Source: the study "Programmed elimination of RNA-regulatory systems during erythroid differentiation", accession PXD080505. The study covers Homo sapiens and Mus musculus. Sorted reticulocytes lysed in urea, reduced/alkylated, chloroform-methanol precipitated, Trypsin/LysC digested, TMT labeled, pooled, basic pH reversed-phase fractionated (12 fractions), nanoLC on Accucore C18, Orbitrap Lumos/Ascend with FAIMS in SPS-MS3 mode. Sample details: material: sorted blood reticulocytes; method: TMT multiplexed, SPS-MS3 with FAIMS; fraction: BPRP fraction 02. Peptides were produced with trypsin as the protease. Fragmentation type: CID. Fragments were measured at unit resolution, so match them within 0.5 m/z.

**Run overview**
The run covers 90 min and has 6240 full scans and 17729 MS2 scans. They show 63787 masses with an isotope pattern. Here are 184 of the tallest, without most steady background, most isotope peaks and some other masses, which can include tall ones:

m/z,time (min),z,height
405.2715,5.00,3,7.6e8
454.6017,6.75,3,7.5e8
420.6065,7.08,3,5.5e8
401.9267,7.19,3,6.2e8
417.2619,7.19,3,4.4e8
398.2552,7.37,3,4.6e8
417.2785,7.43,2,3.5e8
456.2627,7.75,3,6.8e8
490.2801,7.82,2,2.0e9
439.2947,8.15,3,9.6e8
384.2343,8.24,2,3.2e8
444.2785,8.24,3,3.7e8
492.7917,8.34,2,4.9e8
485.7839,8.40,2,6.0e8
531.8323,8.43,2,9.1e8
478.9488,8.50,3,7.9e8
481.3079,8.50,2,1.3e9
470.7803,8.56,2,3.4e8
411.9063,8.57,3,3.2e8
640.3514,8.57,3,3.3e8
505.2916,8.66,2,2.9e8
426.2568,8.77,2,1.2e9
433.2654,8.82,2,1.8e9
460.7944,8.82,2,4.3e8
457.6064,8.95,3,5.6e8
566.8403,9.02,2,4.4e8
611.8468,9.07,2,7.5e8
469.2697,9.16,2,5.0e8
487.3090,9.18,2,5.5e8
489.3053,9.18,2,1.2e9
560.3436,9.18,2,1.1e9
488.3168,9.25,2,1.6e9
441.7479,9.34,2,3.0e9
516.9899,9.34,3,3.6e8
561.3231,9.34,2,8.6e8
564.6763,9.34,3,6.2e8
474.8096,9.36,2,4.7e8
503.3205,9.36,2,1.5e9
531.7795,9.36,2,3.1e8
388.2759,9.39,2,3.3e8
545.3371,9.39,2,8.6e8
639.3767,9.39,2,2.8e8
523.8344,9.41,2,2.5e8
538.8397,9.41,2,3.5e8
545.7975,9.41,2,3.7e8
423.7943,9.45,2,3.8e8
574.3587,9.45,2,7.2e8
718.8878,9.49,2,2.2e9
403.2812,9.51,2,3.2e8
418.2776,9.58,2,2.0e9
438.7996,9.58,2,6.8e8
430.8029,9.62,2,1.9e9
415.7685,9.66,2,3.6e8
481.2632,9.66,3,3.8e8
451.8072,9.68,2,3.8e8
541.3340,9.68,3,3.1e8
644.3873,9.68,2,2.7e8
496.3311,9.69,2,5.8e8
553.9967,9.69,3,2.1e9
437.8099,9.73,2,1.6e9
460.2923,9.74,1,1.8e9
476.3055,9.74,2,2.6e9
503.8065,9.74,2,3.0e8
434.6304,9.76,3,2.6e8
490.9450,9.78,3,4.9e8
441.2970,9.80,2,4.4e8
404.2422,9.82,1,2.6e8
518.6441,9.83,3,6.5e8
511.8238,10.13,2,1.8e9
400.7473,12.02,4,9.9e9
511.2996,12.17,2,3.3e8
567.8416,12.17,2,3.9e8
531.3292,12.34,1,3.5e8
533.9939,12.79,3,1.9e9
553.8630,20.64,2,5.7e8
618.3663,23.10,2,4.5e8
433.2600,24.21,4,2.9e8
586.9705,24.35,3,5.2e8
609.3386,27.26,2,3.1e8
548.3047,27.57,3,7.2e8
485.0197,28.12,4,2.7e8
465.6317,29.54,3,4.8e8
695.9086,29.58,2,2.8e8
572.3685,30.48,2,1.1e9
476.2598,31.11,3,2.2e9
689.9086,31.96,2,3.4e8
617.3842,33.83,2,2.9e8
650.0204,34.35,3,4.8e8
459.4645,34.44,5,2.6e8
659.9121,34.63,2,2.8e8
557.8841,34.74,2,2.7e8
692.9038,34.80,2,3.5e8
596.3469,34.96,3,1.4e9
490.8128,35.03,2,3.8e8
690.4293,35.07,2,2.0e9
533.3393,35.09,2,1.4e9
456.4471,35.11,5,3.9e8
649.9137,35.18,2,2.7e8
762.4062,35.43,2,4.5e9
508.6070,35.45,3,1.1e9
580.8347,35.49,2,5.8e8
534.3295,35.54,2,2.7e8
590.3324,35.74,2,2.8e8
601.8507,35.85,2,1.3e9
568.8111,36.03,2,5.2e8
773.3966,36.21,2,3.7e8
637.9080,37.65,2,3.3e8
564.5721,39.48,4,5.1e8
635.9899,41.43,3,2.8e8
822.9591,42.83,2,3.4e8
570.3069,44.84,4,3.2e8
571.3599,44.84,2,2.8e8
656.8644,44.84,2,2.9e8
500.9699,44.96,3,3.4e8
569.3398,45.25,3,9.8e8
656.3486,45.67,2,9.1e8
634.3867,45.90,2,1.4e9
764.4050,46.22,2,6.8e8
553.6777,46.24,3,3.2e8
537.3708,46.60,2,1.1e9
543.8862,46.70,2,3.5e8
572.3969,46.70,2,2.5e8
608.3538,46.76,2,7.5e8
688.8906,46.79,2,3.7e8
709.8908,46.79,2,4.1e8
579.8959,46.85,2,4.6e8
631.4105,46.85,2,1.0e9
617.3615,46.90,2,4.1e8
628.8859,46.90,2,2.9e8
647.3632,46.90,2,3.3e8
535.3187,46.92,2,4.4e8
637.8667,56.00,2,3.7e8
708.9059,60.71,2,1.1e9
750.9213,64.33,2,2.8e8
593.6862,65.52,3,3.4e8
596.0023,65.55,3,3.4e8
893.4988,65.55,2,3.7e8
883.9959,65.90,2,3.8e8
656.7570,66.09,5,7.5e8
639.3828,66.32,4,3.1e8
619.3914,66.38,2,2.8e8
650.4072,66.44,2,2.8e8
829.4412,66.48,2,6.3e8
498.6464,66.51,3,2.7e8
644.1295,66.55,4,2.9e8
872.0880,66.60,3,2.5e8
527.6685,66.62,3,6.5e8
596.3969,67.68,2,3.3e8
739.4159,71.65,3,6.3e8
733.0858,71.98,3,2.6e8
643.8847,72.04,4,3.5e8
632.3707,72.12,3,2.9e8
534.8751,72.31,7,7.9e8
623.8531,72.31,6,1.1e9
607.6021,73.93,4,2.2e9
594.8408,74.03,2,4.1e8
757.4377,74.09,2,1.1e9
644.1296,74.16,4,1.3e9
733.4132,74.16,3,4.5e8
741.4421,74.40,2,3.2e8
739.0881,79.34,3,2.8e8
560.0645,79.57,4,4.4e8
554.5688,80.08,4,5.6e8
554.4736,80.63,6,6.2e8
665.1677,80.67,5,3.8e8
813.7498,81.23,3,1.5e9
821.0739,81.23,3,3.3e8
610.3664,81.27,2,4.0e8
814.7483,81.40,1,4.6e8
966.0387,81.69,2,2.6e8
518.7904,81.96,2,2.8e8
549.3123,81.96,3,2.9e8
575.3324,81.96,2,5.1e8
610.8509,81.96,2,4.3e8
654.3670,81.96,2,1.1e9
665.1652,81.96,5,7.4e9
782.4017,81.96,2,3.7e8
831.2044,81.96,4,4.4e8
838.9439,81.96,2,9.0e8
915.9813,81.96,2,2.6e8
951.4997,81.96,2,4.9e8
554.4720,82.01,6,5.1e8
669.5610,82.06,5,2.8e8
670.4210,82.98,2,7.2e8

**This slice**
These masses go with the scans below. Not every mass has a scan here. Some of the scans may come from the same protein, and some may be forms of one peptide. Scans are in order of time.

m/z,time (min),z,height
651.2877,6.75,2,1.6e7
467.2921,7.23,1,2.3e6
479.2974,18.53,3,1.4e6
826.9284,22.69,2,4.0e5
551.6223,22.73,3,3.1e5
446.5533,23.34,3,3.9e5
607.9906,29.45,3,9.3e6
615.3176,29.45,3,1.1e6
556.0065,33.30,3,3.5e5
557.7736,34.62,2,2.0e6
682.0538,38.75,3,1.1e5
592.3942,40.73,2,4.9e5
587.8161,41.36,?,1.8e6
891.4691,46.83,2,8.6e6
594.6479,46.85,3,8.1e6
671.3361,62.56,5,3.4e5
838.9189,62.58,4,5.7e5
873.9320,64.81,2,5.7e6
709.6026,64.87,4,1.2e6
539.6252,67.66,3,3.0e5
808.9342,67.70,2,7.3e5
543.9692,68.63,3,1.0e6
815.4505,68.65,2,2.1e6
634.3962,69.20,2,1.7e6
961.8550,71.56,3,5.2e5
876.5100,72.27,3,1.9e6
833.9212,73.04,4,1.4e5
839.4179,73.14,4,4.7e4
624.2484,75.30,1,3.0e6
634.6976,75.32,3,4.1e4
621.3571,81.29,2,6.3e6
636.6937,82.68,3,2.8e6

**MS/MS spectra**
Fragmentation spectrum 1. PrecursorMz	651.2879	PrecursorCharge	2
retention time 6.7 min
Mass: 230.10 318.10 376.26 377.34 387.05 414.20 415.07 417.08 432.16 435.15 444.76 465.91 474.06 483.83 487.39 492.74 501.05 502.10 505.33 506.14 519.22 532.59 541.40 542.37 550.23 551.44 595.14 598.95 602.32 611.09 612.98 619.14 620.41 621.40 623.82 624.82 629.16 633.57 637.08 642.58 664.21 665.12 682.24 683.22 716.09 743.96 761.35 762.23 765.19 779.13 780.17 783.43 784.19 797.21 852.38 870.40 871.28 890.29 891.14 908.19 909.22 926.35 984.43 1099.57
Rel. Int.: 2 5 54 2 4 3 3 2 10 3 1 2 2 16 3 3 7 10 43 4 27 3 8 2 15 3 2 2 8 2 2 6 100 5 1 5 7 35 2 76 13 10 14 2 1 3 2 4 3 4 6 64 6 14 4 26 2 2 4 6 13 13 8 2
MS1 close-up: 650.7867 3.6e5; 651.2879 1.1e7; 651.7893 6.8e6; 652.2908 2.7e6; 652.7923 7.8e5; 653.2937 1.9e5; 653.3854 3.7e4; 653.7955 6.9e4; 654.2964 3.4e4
Annotation:
y1 +K[+229.1629]	376.26
y2 +E	505.33
y3 +D	620.41
y4 +Y	783.43
y5 +S	870.40
y6 +N	984.43
y6++	492.74
y7++ +D	550.23
b3 +SDD	318.10
b4 +N	432.16
b5 +S	519.22
b6 +Y	682.24
b7 +D	797.21
b8 +E	926.35
y2-H2O	487.39
y3-H2O	602.32
y5-H2O	852.38
y6-H2O++	483.83
b4-H2O	414.20
b5-NH3	502.10
b6-H2O	664.21
b7-NH3	780.17
b8-NH3	909.22
precursor-H2O++	642.58
y1 M+1	377.34
y2 M+1	506.14
y3 M+1	621.40
b6 M+1	683.22
y5 M+1	871.28
Ranked matches:
1) SDDNSYDEK[+229.1629]: 0.99
From: Serine--tRNA ligase, cytoplasmic (Sars1, P26638)

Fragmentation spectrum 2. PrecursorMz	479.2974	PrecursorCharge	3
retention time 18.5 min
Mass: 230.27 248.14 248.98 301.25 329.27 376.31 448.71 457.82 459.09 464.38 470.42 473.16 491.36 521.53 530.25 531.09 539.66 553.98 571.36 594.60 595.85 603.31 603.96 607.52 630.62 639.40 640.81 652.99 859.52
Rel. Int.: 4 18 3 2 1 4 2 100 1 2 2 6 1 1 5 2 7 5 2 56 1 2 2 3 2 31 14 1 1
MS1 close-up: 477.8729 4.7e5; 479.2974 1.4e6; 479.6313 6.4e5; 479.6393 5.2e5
Annotation: no assignments
Ranked matches: no peptide assigned

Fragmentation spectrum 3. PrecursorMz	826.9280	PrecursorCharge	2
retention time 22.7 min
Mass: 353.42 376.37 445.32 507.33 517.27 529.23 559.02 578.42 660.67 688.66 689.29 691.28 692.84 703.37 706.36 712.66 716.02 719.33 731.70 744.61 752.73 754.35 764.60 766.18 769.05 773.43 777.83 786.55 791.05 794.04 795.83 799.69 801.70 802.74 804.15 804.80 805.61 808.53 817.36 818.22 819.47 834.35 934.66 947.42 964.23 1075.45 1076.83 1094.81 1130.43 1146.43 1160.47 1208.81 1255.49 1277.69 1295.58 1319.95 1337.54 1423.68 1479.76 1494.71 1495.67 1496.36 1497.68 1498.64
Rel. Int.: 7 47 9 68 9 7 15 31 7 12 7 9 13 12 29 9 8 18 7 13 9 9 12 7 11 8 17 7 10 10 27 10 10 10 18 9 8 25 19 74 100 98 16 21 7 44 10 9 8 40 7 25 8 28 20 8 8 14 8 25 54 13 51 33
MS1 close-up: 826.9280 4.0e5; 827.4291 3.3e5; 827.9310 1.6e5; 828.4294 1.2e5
Annotation:
y1 +K[+229.1629]	376.37
y2 +M	507.33
y3 +A	578.42
y4 +Q	706.36
y5 +L	819.47
y6 +D	934.66
y8 +NC[+57.0215]	1208.81
b2 +[+229.1629]-SQ	445.32
b4 +NC[+57.0215]	719.33
b5 +D	834.35
b6 +L	947.42
b7 +Q	1075.45
b8 +A	1146.43
b9 +M	1277.69
y4-NH3	689.29
b5-NH3	817.36
a4	691.28
precursor-H2O++	818.22
Ranked matches:
1) [+229.1629]-SQNC[+57.0215]DLQAMK[+229.1629]: 0.99
From: SH2 domain-containing protein 4A (Sh2d4a, Q9D7V1)

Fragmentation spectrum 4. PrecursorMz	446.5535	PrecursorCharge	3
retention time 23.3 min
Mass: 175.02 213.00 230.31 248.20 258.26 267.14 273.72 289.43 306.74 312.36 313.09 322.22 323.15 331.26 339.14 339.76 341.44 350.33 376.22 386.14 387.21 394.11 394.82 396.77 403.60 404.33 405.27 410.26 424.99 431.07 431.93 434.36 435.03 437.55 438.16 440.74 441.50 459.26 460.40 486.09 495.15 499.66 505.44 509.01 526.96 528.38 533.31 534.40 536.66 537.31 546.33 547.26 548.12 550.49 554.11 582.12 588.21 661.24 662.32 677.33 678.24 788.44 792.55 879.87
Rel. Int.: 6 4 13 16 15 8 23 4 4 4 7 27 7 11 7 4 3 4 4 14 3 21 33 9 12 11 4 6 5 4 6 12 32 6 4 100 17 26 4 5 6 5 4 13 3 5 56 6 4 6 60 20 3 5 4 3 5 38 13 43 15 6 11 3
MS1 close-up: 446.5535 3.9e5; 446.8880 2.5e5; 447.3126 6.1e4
Annotation:
y2 +FR	322.22
y3 +H	459.26
y3++	230.31
y4 +S	546.33
y4++	273.72
y5 +M	677.33
y6++ +Q	403.60
b2 +[+229.1629]-SS	404.33
b3 +E	533.31
b4 +Q	661.24
b4++	331.26
b5 +M	792.55
b5++	396.77
b7++ +SH	509.01
a2	376.22
b2 M+1	405.27
y3 M+1	460.40
b3 M+1	534.40
y4 M+1	547.26
b4 M+1	662.32
y5 M+1	678.24
Ranked matches:
1) [+229.1629]-SSEQMSHFR: 0.99
From: Carbonic anhydrase 2 (Ca2, P00920)

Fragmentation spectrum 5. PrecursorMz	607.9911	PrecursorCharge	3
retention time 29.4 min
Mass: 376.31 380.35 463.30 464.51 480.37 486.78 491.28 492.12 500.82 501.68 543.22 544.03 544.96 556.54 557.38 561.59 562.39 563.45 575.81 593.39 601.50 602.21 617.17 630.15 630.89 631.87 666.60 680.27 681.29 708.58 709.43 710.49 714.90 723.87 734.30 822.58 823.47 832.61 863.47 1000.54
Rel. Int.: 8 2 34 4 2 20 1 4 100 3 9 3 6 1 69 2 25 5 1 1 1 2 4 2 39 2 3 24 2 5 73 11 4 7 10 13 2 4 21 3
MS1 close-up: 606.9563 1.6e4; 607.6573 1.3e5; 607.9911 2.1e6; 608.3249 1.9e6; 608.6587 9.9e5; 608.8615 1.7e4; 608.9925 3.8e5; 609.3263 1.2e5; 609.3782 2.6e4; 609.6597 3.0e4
Annotation:
y1 +K[+229.1629]	376.31
y2 +S	463.30
y3 +V	562.39
y4 +F	709.43
y5 +I	822.58
y6++ +H	480.37
y7++ +E	544.96
b4	734.30
b5 +E	863.47
b6 +H	1000.54
b6++	500.82
b7++ +I	557.38
b8++ +F	630.89
b9++ +V	680.27
b10++ +S	723.87
b10-H2O++	714.90
y3 M+1	563.45
y4 M+1	710.49
y5 M+1	823.47
Ranked matches:
1) [+229.1629]-C[+57.0215]NTEEHIFVSK[+229.1629]: 0.99
From: Lysosome-associated membrane glycoprotein 1 (Lamp1, P11438)

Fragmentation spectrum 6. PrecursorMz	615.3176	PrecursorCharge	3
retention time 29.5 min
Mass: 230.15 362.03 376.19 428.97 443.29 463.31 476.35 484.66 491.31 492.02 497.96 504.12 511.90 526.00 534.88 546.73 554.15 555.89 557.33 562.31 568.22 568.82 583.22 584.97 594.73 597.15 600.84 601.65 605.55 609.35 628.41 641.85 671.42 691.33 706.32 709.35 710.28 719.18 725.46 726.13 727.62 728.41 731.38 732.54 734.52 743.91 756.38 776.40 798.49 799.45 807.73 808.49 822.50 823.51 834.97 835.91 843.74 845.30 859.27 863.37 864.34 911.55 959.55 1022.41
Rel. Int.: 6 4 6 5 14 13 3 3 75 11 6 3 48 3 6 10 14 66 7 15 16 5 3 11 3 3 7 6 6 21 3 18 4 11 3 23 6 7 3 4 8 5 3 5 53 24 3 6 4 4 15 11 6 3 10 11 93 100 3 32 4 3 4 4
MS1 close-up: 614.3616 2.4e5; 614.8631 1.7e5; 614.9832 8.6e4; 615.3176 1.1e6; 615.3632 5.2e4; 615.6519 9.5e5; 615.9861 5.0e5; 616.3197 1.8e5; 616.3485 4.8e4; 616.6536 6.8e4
Relative to scan 5, this peptide measures about 21.98 Da heavier. The peaks in common include that scan's y1, y2, y3, y4 and y5. Moved by the same mass, divided by the ion's charge: that scan's b6 to 1022.41, b6++ to 511.90, b7++ to 568.22, b8++ to 641.85, y7++ to 555.89.
Annotation:
y1 +K[+229.1629]	376.19
y2 +S	463.31
y3 +V	562.31
y4 +F	709.35
y5 +I	822.50
y6 +H	959.55
y7++ +E[+21.9819]	555.89
y10++ +NTE	727.62
b2 +[+229.1629]-C[+57.0215]N	504.12
b5++ +TEE[+21.9819]	443.29
b6 +H	1022.41
b6++	511.90
b7++ +I	568.22
b8++ +F	641.85
y7-H2O++	546.73
b9++ or y4-H2O	691.33
b4 or b10++	734.52
precursor-H2O+++	609.35
y4 M+1	710.28
y5 M+1	823.51
Ranked matches:
1) [+229.1629]-C[+57.0215]NTEEHIFVSK[+229.1629] with a sodium ion in place of a proton (+21.982 Da) (unlocalised): 0.90
From: Lysosome-associated membrane glycoprotein 1 (Lamp1, P11438)

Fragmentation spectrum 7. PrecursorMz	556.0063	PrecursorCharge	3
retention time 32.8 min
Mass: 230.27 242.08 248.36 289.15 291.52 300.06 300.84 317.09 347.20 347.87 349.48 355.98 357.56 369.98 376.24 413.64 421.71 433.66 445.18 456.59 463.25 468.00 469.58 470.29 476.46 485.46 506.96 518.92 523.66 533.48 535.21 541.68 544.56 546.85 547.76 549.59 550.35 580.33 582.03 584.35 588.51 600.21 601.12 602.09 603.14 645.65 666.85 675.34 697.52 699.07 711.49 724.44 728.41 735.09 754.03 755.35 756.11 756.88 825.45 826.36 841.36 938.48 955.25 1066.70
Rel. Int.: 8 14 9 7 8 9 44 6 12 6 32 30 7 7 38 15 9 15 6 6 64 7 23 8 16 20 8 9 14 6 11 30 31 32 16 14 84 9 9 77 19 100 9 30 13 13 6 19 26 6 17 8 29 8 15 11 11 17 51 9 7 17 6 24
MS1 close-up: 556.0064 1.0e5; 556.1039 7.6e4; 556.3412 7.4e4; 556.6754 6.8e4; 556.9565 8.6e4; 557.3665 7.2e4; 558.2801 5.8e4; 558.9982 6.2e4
Annotation:
y1 +K[+229.1629]	376.24
y2 +S	463.25
y3 +H	600.21
y3++	300.84
y4 +Q	728.41
y5 +L	841.36
y5++	421.71
y7++ +LQ	541.68
y10++ +PAV	675.34
b1 +[+229.1629]-S	317.09
b4 +PAV	584.35
b5 +L	697.52
b5++	349.48
b6 +Q	825.45
b6++	413.64
b7 +L	938.48
b7++	470.29
b8 +Q	1066.70
a1	289.15
y6++ or b3	485.46
precursor-H2O+++	550.35
y3 M+1	601.12
b6 M+1	826.36
Ranked matches:
1) [+229.1629]-SPAVLQLQHSK[+229.1629]: 0.99
From: Phosphatidylinositol 3,4,5-trisphosphate 5-phosphatase 1 (Inpp5d, Q9ES52)

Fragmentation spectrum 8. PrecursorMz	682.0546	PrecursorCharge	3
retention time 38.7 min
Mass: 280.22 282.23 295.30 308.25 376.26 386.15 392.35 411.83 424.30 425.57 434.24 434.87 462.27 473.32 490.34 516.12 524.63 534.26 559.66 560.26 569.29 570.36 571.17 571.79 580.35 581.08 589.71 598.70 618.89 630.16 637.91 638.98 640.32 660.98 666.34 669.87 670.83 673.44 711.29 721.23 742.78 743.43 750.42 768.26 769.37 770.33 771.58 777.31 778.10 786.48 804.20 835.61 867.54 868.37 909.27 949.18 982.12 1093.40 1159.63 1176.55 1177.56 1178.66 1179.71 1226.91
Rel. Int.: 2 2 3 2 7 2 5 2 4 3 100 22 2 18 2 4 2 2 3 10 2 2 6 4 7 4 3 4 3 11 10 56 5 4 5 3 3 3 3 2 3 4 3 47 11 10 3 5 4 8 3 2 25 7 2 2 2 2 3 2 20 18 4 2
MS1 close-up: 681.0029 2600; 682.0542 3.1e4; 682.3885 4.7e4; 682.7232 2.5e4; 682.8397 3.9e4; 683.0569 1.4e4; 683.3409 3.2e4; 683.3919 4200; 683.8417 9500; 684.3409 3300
Annotation:
y1 +K[+229.1629]	376.26
y2 +P	473.32
y3 +S	560.26
y4 +L	673.44
y6 +PP	867.54
y6++	434.24
y10++	638.98
b6	768.26
b10	1177.56
b11++ +P	637.91
b6-H2O	750.42
b10-H2O	1159.63
b10-H2O++	580.35
b6 M+1	769.37
y6 M+1	868.37
b10 M+1	1178.66
Ranked matches:
1) [+229.1629]-GEGPPTPPSQPPLSPK[+229.1629]: 0.99
From: Phosphatidylinositol 3,4,5-trisphosphate 5-phosphatase 1 (Inpp5d, Q9ES52)

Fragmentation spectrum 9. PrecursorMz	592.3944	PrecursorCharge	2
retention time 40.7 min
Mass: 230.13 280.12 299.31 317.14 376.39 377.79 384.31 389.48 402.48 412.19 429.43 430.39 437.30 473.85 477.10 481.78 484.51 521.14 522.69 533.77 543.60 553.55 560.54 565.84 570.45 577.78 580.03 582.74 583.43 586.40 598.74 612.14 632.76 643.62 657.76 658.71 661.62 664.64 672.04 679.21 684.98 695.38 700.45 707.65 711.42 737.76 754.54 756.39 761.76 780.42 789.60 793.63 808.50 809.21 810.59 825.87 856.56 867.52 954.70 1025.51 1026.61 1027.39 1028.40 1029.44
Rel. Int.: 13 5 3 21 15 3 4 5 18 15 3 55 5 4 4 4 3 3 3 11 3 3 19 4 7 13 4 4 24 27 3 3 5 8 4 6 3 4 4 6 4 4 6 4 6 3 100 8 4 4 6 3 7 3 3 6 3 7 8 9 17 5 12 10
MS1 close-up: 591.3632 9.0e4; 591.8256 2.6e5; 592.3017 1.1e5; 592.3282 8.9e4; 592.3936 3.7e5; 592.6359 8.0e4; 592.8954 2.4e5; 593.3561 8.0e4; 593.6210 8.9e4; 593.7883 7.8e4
Annotation:
y1 +K[+229.1629]	376.39
y3 +IA	560.54
y5 +PP	754.54
y6 +L	867.52
b1 +[+229.1629]-S	317.14
b2 +L	430.39
b6	808.50
y2-H2O	429.43
b2-H2O	412.19
a2	402.48
precursor-H2O++	583.43
Ranked matches:
1) [+229.1629]-SLPPIAK[+229.1629]: 0.40
2) [+229.1629]-SLPPLAK[+229.1629]: 0.40
The sequence fits with Ile and with Leu.
From: Ras association domain-containing protein 8 (Rassf8, Q8CJ96) (or a close relative), if the peptide is right

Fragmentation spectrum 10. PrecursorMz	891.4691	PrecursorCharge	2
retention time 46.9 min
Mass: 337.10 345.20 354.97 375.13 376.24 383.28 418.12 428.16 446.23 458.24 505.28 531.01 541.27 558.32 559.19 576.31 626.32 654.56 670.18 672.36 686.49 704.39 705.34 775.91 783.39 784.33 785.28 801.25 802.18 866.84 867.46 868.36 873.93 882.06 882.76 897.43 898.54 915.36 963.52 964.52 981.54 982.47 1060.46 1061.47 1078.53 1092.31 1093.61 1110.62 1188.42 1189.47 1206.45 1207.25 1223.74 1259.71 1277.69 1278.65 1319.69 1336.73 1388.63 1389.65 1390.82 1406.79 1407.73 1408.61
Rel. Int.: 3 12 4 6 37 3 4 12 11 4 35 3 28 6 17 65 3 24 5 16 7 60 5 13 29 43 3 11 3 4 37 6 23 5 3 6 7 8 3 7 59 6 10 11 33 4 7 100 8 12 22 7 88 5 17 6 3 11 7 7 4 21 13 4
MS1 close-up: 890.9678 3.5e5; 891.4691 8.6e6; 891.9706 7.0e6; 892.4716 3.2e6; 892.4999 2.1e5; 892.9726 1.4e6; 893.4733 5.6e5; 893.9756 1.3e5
Annotation:
y1 +K[+229.1629]	376.24
y2 +E	505.28
y3 +A	576.31
y4 +Q	704.39
y5 +Y	867.46
y6 +N	981.54
y7 +E	1110.62
y8 +L	1223.74
y9 +I	1336.73
y10 +A	1407.73
y11++ +C[+57.0215]	784.33
b3 +TIC[+57.0215]	375.13
b4 +A	446.23
b5 +I	559.19
b6 +L	672.36
b7 +E	801.25
b8 +N	915.36
b9 +Y	1078.53
b10 +Q	1206.45
b11 +A	1277.69
b12 +E	1406.79
y3-H2O	558.32
y6-H2O	963.52
y6-NH3	964.52
y7-NH3	1093.61
y9-NH3	1319.69
b4-H2O	428.16
b5-H2O	541.27
b7-H2O	783.39
b8-H2O	897.43
b8-NH3	898.54
b9-H2O	1060.46
b9-NH3	1061.47
b10-NH3	1189.47
b11-H2O	1259.71
b12-H2O	1388.63
a4	418.12
y4 M+1	705.34
b7 M+1	802.18
y5 M+1	868.36
y6 M+1	982.47
b11 M+1	1278.65
y10 M+1	1408.61
Ranked matches:
1) TIC[+57.0215]AILENYQAEK[+229.1629]: 0.99
From: Serine--tRNA ligase, cytoplasmic (Sars1, P26638)

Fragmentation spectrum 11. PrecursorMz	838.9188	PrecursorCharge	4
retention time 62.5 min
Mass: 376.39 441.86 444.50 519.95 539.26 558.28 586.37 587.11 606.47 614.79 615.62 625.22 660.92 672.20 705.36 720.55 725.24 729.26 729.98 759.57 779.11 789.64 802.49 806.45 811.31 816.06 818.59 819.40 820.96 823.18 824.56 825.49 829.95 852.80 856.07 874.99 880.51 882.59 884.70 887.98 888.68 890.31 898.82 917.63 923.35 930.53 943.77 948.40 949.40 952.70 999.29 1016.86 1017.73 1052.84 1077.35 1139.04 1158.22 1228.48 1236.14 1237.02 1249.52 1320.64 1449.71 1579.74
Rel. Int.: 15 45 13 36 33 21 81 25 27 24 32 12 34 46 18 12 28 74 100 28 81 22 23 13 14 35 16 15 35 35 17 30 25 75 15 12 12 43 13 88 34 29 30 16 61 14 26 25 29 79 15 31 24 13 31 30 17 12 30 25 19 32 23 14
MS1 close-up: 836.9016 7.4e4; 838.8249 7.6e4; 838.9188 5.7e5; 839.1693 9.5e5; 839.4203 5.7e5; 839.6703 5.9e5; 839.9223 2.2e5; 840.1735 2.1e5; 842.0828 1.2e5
Annotation:
y1 +K[+229.1629]	376.39
y3 +PL	586.37
y6 +PAQ	882.59
y6++	441.86
y7++ +R	519.95
y8++ +W[+3.9949]	614.79
y11++ +VDN	779.11
y12++ +M[+15.9949]	852.80
y13++ +A	887.98
y14++ +E	952.70
y15++ +E	1016.86
y16++ +A	1052.84
y18++ +GD	1139.04
y18+++	759.57
b3 +[+229.1629]-TLN	558.28
b4 +F	705.36
b7 +NEE	1077.35
b9 +GD	1249.52
b10 +A	1320.64
b11 +E	1449.71
b13++ +EA	825.49
b14++ +M[+15.9949]	898.82
b18++	1158.22
b19++ +R	1236.14
b6-H2O	930.53
b5-NH3 or y19+++	802.49
b6 or b15++	948.40
Ranked matches:
1) [+229.1629]-TLNFNEEGDAEEAM[+15.9949]VDNW[+3.9949]RPAQPLK[+229.1629]: 0.85
From: Carbonic anhydrase 2 (Ca2, P00920)

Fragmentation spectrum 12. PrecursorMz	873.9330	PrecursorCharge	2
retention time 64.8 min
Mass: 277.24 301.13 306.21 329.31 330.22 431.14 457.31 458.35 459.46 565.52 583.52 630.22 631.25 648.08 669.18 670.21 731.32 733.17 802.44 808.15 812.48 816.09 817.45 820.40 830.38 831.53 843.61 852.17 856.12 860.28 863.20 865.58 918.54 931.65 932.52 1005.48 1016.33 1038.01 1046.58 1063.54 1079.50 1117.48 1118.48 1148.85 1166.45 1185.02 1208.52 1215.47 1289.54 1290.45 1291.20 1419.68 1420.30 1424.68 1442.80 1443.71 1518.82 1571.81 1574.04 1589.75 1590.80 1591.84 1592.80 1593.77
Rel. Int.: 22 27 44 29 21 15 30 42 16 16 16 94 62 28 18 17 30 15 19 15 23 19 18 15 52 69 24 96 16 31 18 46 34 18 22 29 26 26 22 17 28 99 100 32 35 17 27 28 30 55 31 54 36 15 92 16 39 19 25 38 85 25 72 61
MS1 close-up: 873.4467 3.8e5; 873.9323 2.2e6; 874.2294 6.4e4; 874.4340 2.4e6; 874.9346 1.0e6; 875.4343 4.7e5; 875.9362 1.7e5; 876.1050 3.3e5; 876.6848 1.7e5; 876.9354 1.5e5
Annotation:
y2 +MR	306.21
y5 +SFE	669.18
y6 +F	816.09
y8 +VT	1016.33
y9 +T	1117.48
y11 +GD	1289.54
b1 +[+229.1629]-V	329.31
b2 +E	458.35
b4 +GD	630.22
b5 +T	731.32
b6 +V	830.38
b7 +T	931.65
y10-NH3	1215.47
b6-H2O	812.48
a1	301.13
a6	802.44
b2 M+1	459.46
Ranked matches:
1) [+229.1629]-VEGDTVTFSFEMR: 0.99
From: HECT domain E3 ubiquitin protein ligase 4 (Hectd4, E9Q2E4)

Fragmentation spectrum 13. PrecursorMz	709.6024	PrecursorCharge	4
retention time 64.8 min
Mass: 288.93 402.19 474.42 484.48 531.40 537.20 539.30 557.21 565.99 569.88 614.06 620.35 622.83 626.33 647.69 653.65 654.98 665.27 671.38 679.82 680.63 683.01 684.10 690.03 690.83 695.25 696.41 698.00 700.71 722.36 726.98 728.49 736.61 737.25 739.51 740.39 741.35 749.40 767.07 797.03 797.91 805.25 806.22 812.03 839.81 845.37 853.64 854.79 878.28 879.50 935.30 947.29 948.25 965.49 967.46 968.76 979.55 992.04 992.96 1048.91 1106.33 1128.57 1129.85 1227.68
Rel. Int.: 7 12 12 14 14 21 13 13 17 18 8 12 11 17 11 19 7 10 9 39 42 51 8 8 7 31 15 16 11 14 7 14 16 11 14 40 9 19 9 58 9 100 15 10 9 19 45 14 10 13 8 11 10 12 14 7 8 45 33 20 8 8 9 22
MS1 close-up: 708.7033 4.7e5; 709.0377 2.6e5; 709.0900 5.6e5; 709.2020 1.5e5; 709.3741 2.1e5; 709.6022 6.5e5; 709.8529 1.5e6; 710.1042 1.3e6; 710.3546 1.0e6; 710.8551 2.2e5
Annotation:
y3 +LNR	402.19
y4 +H	539.30
y5 +S	626.33
y6 +N	740.39
y9 +GGL	967.46
y9++	484.48
y10++ +Y	565.99
y11++ +I	622.83
y12++ +D	679.82
y13++ +L	736.61
y14++ +H	805.25
y14+++	537.20
y17++ +SYV	979.55
y17+++	653.65
b3 +[+229.1629]-ENF	620.35
b4 +E	749.40
b6 +ES	965.49
b7 +Y	1128.57
b8 +V	1227.68
b9++ +H	683.01
b11++ +LD	797.03
b13++ +IY	935.30
b15++ +GG	992.04
y6-H2O	722.36
b10++ or y19+++	739.51
b12++ or y7	853.64
y6 M+1	741.35
Ranked matches:
1) [+229.1629]-ENFEESYVHLDIYGGLNSHLNR: 0.99
From: FRY like transcription coactivator (Fryl, F8VQ05)

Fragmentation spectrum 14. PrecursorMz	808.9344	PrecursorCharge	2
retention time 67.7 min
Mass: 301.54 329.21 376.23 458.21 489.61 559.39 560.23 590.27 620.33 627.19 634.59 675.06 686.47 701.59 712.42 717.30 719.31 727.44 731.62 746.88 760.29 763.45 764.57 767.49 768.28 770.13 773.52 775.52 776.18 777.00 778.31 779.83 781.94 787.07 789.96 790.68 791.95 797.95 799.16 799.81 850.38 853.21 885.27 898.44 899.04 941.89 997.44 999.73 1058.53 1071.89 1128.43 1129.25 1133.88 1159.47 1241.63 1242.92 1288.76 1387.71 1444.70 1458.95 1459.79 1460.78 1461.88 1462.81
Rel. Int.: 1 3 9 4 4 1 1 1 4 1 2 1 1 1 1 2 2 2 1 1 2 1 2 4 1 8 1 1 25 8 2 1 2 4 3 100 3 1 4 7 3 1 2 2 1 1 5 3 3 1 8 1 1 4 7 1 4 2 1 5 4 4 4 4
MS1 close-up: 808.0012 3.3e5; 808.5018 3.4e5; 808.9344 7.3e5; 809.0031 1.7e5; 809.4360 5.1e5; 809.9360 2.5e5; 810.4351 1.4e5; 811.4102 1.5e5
Annotation:
y1 +K[+229.1629]	376.23
y3 +MI	620.33
y4 +F	767.49
y6 +C[+57.0215]M	1058.53
y7 +T	1159.47
y8 +E	1288.76
b1 +[+229.1629]-V	329.21
b2 +E	458.21
b5 +TC[+57.0215]M	850.38
b6 +F	997.44
b7 +M	1128.43
b8 +I	1241.63
precursor-H2O++	799.81
b7 M+1	1129.25
Ranked matches:
1) [+229.1629]-VETC[+57.0215]MFMIK[+229.1629]: 0.99
From: HECT domain E3 ubiquitin protein ligase 4 (Hectd4, E9Q2E4)

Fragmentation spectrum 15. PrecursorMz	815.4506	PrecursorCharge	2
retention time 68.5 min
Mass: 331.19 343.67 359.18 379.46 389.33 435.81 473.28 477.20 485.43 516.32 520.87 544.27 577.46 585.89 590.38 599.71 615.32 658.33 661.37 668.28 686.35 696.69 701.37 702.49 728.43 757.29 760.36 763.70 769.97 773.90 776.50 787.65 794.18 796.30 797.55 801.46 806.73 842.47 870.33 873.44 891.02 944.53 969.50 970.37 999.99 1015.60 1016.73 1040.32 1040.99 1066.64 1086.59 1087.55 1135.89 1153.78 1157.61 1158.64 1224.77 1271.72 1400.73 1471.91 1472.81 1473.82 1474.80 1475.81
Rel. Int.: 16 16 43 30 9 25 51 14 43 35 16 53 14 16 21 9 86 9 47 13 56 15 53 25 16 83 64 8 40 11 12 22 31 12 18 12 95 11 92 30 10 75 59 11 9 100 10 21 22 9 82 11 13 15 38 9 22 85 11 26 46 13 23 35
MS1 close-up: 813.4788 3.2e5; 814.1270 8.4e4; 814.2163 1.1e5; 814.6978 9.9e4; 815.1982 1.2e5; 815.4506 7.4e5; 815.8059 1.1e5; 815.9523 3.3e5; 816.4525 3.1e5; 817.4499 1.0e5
Annotation:
y4	477.20
y5 +L	590.38
y6 +A	661.37
y7 +V	760.36
y8 +L	873.44
y9 +A	944.53
y10 +A	1015.60
y11 +A	1086.59
y12 +A	1157.61
y13 +N	1271.72
b1 +[+229.1629]-E	359.18
b2 +N	473.28
b3 +A	544.27
b4 +A	615.32
b5 +A	686.35
b6 +A	757.29
b7 +L	870.33
b8 +V	969.50
b10 +AL	1153.78
b11 +A	1224.77
b5-H2O	668.28
a1	331.19
a3	516.32
a5	658.33
a7	842.47
precursor-H2O++	806.73
b8 M+1	970.37
y10 M+1	1016.73
y11 M+1	1087.55
y12 M+1	1158.64
Ranked matches:
1) [+229.1629]-ENAAAALVALAC[+57.0215]AR: 0.99
From: HECT domain E3 ubiquitin protein ligase 4 (Hectd4, E9Q2E4)

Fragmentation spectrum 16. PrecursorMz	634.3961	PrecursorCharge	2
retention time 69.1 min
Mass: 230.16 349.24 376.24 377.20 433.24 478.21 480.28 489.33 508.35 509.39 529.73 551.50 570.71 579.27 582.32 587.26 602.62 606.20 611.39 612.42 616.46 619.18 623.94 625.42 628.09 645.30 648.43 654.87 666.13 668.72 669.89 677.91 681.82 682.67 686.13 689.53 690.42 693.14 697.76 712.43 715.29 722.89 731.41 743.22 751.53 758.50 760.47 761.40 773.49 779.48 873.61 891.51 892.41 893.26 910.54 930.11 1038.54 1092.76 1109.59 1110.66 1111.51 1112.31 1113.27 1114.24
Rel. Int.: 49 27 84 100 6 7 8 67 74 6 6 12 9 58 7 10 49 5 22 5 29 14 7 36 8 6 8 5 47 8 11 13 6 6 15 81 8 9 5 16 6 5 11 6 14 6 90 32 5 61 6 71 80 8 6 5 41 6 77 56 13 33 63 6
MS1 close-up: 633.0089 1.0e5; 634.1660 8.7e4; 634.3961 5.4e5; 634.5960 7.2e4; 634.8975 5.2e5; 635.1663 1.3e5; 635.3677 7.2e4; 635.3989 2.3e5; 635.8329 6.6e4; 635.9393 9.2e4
Annotation:
y1 +K[+229.1629]	376.24
y2 +L	489.33
y4 +SI	689.53
y5 +A	760.47
y6 +M	891.51
b1 +[+229.1629]-F	377.20
b2 +M	508.35
b3 +A	579.27
b5 +SI	779.48
b6 +L	892.41
y6-H2O	873.61
b4-H2O	648.43
a1	349.24
a2	480.28
precursor-H2O++	625.42
b2 M+1	509.39
y4 M+1	690.42
y5 M+1	761.40
b6 M+1	893.26
Ranked matches:
1) [+229.1629]-FMASILK[+229.1629]: 0.99
From: DENN domain-containing protein 4C (Dennd4c, A6H8H2) (or a close relative)

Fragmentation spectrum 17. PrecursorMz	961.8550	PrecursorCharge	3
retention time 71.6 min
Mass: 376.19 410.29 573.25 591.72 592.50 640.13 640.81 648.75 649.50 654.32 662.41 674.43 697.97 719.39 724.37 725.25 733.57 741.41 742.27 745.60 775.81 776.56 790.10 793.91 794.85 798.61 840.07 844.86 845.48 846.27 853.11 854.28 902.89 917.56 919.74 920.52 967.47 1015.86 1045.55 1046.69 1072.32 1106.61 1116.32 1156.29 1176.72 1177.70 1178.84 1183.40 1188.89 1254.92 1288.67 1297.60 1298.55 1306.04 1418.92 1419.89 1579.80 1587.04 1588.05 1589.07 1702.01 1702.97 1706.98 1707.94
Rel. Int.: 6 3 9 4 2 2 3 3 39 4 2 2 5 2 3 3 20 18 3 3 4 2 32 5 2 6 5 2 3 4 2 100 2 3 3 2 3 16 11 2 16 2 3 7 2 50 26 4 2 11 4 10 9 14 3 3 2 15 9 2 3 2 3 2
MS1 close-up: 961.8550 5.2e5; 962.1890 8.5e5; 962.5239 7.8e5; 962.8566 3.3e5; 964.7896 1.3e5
Annotation:
y1 +K[+229.1629]	376.19
y3 +YD	654.32
y4 +S	741.41
y6 +LI	967.47
y8 +PL	1177.70
y9 +Q	1306.04
y10 +L	1418.92
y12 +PA	1587.04
y12++	793.91
y13 +D	1702.01
y19++	1156.29
b3 +[+229.1629]-DID	573.25
b4 +T	674.43
b6 +AT	846.27
b7 +A	917.56
b8 +Q	1045.55
b9++ +H	591.72
b10 +D	1297.60
b10++	649.50
b11++ +P	697.97
b12++ +A	733.57
b13++ +L	790.10
b14 +Q	1706.98
b17++ +PLL	1015.86
b18++ +I	1072.32
b21++ +SYD	1254.92
y9-NH3	1288.67
b19-H2O++	1106.61
y5 or b14++	854.28
y4 M+1	742.27
b8 M+1	1046.69
y8 M+1	1178.84
b10 M+1	1298.55
y10 M+1	1419.89
y12 M+1	1588.05
y13 M+1	1702.97
b14 M+1	1707.94
Ranked matches:
1) [+229.1629]-DIDTATAQHDPALQPLLISYDK[+229.1629]: 0.99
From: Carbonic anhydrase 2 (Ca2, P00920)

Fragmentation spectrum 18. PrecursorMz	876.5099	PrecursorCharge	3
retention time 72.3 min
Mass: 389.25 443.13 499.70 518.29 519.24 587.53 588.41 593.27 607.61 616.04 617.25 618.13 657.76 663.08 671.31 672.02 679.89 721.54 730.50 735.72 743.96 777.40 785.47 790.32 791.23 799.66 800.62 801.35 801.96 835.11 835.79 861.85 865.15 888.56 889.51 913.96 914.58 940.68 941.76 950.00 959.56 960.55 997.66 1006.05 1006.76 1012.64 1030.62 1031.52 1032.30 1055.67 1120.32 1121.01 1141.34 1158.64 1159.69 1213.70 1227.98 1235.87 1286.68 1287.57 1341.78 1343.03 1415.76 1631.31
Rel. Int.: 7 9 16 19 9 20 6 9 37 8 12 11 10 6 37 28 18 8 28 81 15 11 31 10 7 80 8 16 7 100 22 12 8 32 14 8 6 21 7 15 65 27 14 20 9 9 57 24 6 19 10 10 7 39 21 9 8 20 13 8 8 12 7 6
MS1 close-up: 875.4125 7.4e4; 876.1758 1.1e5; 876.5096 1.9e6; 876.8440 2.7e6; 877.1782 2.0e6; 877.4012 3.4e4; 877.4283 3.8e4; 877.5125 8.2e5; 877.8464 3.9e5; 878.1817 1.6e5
Annotation:
y3 +TIR	389.25
y4 +E	518.29
y5 +V	617.25
y6 +L	730.50
y7 +A	801.35
y8 +S	888.56
y9 +A	959.56
y10 +A	1030.62
y11 +Q	1158.64
y12 +Q	1286.68
b1 +[+229.1629]-K[+229.1629]	587.53
b4++ +PSL	443.13
b5 +L	997.66
b5++	499.70
b7 +SE	1213.70
b7++	607.61
b8 +Q	1341.78
b8++	671.31
b9++ +Q	735.72
b10++ +Q	799.66
b11++ +A	835.11
b13++ +AS	913.96
b14++ +A	950.00
b15++ +L	1006.05
b16++ +V	1055.67
b17++ +E	1120.32
b14-H2O++	940.68
y4 M+1	519.24
b1 M+1	588.41
y8 M+1	889.51
y9 M+1	960.55
y10 M+1	1031.52
y11 M+1	1159.69
y12 M+1	1287.57
Ranked matches:
1) [+229.1629]-K[+229.1629]PSLLSEQQQAASALVETIR: 0.99
From: DENN domain-containing protein 4C (Dennd4c, A6H8H2)

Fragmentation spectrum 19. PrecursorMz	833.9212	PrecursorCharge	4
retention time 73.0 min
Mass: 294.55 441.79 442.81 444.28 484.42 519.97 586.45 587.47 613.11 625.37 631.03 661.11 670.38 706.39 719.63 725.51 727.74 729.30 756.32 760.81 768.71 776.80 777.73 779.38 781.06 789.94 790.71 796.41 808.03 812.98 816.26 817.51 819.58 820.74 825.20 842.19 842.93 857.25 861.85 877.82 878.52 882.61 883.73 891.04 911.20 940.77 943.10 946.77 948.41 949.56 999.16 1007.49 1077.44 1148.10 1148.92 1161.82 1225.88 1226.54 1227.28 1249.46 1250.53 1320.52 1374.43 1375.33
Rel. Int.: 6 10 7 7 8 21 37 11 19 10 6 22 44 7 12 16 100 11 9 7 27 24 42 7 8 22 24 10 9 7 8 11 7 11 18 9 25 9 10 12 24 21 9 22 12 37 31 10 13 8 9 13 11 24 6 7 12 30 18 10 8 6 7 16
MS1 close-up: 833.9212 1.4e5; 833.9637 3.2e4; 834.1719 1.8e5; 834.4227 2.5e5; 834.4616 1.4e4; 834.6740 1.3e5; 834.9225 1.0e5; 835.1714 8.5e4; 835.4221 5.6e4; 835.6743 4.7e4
Against scan 11, the neutral mass is about 19.99 Da lighter. Shared peaks include that scan's b7, b10, y3, y6, y6++ and y7++. Moved by the same mass, divided by the ion's charge: scan 11's b18++ to 1148.10, b19++ to 1226.54, y12++ to 842.93, y13++ to 877.82.
Annotation:
y3 +PLK[+229.1629]	586.45
y6 +PAQ	882.61
y6++	441.79
y7++ +R	519.97
y8++ +W	613.11
y9++ +N	670.38
y12++ +MVD	842.93
y13++ +A	877.82
y15++ +EE	1007.49
b2 +[+229.1629]-TL	444.28
b5 +NFN	819.58
b6 +E	948.41
b7 +E	1077.44
b10 +GDA	1320.52
b12++ +EE	789.94
b14++ +AM	891.04
b15++ +V	940.77
b18++ +DNW	1148.10
b19++ +R	1226.54
b22++ +PAQ	1374.43
b12-H2O++	781.06
y10++ or y17-H2O+++	727.74
b9 or y20-NH3++	1249.46
y3 M+1	587.47
y6 M+1	883.73
b6 M+1	949.56
Ranked matches:
1) [+229.1629]-TLNFNEEGDAEEAMVDNWRPAQPLK[+229.1629]: 0.99
From: Carbonic anhydrase 2 (Ca2, P00920)

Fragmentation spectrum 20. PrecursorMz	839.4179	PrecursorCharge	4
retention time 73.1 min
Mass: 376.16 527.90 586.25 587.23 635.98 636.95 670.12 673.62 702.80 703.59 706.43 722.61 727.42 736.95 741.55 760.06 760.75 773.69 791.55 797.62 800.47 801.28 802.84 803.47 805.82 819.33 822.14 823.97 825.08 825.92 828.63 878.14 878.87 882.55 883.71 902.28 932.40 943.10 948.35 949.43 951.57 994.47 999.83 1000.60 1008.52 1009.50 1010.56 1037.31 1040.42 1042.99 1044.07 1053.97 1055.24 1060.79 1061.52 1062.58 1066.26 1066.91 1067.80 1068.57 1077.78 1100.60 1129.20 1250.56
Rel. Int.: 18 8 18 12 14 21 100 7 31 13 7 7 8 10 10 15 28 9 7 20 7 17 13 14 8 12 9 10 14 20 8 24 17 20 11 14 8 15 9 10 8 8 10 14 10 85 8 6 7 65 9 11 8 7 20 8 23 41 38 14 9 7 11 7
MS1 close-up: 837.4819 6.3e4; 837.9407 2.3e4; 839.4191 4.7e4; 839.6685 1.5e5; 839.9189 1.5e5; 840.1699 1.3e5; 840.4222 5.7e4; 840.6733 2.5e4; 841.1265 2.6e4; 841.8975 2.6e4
Annotation: no assignments
Ranked matches: not identified

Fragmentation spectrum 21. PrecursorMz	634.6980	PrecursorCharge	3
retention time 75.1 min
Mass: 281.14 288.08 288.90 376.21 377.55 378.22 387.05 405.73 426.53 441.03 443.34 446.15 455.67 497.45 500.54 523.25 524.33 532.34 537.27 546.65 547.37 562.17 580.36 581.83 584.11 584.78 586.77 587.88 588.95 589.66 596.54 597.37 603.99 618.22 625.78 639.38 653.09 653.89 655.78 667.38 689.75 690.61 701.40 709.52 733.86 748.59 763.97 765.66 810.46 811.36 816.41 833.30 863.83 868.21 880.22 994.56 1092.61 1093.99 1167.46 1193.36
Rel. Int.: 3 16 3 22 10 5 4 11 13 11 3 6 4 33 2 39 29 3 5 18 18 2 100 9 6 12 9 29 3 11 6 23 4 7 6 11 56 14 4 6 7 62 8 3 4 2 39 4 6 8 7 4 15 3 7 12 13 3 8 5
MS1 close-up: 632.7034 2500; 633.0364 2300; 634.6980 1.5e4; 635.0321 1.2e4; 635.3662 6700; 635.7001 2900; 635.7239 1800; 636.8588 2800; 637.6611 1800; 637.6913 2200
Annotation:
y1 +K[+229.1629]	376.21
y2 +F	523.25
y3 +G	580.36
y4 +E	709.52
y5 +T	810.46
y5++	405.73
b6++	497.45
b7 +V	1092.61
b7++	546.65
b8++ +T	597.37
b10++ +EG	690.61
b11++ +F	763.97
b9-H2O++	653.09
y8-NH3++ or y8-H2O++	584.78
Ranked matches:
1) [+229.1629]-LIM[+15.9949]NYLVTEGFK[+229.1629]: 0.99
From: Glucose-induced degradation protein 8 homolog (Gid8, Q9D7M1)

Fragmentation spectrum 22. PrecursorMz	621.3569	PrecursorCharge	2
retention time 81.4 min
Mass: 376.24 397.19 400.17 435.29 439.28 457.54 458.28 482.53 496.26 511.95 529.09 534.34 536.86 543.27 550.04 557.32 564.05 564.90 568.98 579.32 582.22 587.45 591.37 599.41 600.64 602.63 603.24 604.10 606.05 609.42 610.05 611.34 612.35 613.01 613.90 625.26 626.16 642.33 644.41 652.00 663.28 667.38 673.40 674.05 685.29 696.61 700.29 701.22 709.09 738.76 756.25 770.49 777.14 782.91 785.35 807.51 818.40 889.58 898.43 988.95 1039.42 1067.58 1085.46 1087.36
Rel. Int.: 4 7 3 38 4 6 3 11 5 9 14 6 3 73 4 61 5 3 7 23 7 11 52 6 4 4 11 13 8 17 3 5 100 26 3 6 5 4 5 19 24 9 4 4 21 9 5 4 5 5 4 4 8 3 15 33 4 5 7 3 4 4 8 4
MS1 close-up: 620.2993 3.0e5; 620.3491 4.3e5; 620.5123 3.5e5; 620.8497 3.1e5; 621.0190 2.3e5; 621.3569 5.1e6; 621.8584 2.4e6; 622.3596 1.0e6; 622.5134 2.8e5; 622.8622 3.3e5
Annotation:
y3 +LFR	435.29
y5 +LD[+21.9819]	685.29
b3 +[+229.1629]-VLD	557.32
b5 +LD[+21.9819]	807.51
b7 +LF	1067.58
y5-H2O	667.38
precursor-H2O++	612.35
Ranked matches:
1) [+229.1629]-VLDLDLFR, carrying a sodium ion in place of a proton (+21.982 Da) at an undetermined site: 0.85
From: Serine--tRNA ligase, cytoplasmic (Sars1, P26638)

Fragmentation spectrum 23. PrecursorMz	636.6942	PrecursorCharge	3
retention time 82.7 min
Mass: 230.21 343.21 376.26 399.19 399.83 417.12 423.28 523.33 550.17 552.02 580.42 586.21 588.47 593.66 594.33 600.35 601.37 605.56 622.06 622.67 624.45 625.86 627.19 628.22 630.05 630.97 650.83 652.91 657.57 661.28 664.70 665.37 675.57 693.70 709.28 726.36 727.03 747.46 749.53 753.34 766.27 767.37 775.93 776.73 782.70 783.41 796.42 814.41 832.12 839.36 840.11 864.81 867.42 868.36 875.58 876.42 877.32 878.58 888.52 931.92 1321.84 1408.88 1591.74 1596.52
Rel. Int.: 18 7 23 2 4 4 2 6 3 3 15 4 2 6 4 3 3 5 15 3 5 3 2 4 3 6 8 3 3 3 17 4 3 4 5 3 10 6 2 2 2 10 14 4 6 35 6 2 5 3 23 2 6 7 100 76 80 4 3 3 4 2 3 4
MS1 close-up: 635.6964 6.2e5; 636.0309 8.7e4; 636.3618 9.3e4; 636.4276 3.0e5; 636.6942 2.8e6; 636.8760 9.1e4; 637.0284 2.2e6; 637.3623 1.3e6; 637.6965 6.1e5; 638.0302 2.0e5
Against scan 21, the neutral mass is about 5.99 Da heavier. The peaks in common include that scan's y1, y2 and y3. Shifted by that mass, divided by the ion's charge: that scan's b11++ to 767.37.
Annotation:
y1 +K[+229.1629]	376.26
y2 +F	523.33
y3 +G	580.42
y9	1321.84
y9++	661.28
y10++ +M	727.03
y11++ +I	783.41
b1 +[+229.1629]-L	343.21
b9++	664.70
b11++ +GF	767.37
y5-H2O	814.41
Ranked matches:
1) [+229.1629]-LIMNYLVTEGFK[+229.1629] and a sodium ion in place of a proton (+21.982 Da), position not fixed by the fragments: 0.90
From: Glucose-induced degradation protein 8 homolog (Gid8, Q9D7M1)

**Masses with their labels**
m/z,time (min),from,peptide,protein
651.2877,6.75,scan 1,SDDNSYDEK[+229.1629],Sars1
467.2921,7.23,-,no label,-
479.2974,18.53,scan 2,no label,-
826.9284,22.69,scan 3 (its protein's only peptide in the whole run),[+229.1629]-SQNC[+57.0215]DLQAMK[+229.1629],Sh2d4a (rests on one peptide)
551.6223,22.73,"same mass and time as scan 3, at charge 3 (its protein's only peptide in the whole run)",[+229.1629]-SQNC[+57.0215]DLQAMK[+229.1629],Sh2d4a (rests on one peptide)
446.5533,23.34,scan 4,[+229.1629]-SSEQMSHFR,Ca2
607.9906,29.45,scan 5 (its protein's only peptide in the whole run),[+229.1629]-C[+57.0215]NTEEHIFVSK[+229.1629],Lamp1 (rests on one peptide)
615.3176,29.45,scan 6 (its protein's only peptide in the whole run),[+229.1629]-C[+57.0215]NTEEHIFVSK[+229.1629] + a sodium ion in place of a proton (+21.982 Da) (site open),Lamp1 (rests on one peptide)
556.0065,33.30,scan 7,[+229.1629]-SPAVLQLQHSK[+229.1629],Inpp5d
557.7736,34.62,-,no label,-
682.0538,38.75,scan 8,[+229.1629]-GEGPPTPPSQPPLSPK[+229.1629],Inpp5d
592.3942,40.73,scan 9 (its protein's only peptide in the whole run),[+229.1629]-SLPPIAK[+229.1629] (only a guess),"Rassf8 (or a close relative), if the peptide is right (rests on one peptide)"
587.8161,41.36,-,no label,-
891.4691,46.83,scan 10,TIC[+57.0215]AILENYQAEK[+229.1629],Sars1
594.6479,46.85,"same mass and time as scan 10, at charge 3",TIC[+57.0215]AILENYQAEK[+229.1629],Sars1
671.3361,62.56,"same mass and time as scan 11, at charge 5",[+229.1629]-TLNFNEEGDAEEAM[+15.9949]VDNW[+3.9949]RPAQPLK[+229.1629],Ca2
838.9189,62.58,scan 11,[+229.1629]-TLNFNEEGDAEEAM[+15.9949]VDNW[+3.9949]RPAQPLK[+229.1629],Ca2
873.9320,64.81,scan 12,[+229.1629]-VEGDTVTFSFEMR,Hectd4
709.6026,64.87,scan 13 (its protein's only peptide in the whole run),[+229.1629]-ENFEESYVHLDIYGGLNSHLNR,Fryl (rests on one peptide)
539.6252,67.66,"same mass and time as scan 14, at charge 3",[+229.1629]-VETC[+57.0215]MFMIK[+229.1629],Hectd4
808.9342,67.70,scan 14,[+229.1629]-VETC[+57.0215]MFMIK[+229.1629],Hectd4
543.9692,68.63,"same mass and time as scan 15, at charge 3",[+229.1629]-ENAAAALVALAC[+57.0215]AR,Hectd4
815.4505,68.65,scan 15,[+229.1629]-ENAAAALVALAC[+57.0215]AR,Hectd4
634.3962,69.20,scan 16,[+229.1629]-FMASILK[+229.1629],Dennd4c (or a close relative)
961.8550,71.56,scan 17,[+229.1629]-DIDTATAQHDPALQPLLISYDK[+229.1629],Ca2
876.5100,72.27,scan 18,[+229.1629]-K[+229.1629]PSLLSEQQQAASALVETIR,Dennd4c
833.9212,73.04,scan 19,[+229.1629]-TLNFNEEGDAEEAMVDNWRPAQPLK[+229.1629],Ca2
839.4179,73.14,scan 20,no label,-
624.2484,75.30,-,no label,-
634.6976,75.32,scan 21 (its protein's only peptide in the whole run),[+229.1629]-LIM[+15.9949]NYLVTEGFK[+229.1629],Gid8 (rests on one peptide)
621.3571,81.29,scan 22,[+229.1629]-VLDLDLFR with a sodium ion in place of a proton (+21.982 Da) (unlocalised),Sars1
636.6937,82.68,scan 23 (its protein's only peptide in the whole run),[+229.1629]-LIMNYLVTEGFK[+229.1629] with a sodium ion in place of a proton (+21.982 Da) (unlocalised),Gid8 (rests on one peptide)

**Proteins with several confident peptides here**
- Scans 1, 10 and 22: 3 peptides of Serine--tRNA ligase, cytoplasmic (Sars1, P26638). These scans cover residues 2-9, 258-266 and 436-448 of its 512 residues.
- Scans 4, 11, 17 and 19: 3 peptides of Carbonic anhydrase 2 (Ca2, P00920). These scans cover residues 32-53 and 218-251 of its 260 residues.
- Scans 7 and 8: 2 peptides of Phosphatidylinositol 3,4,5-trisphosphate 5-phosphatase 1 (Inpp5d, Q9ES52). These scans cover residues 959-974 and 1152-1162 of its 1191 residues.
- Scans 12, 14 and 15: 3 peptides of HECT domain E3 ubiquitin protein ligase 4 (Hectd4, E9Q2E4). These scans cover residues 222-235, 1151-1163 and 4383-4391 of its 4418 residues.
- Scans 16 and 18: 2 peptides of DENN domain-containing protein 4C (Dennd4c, A6H8H2). These scans cover residues 568-574 and 1794-1813 of its 1906 residues. 1 of the peptides could also come from a close relative.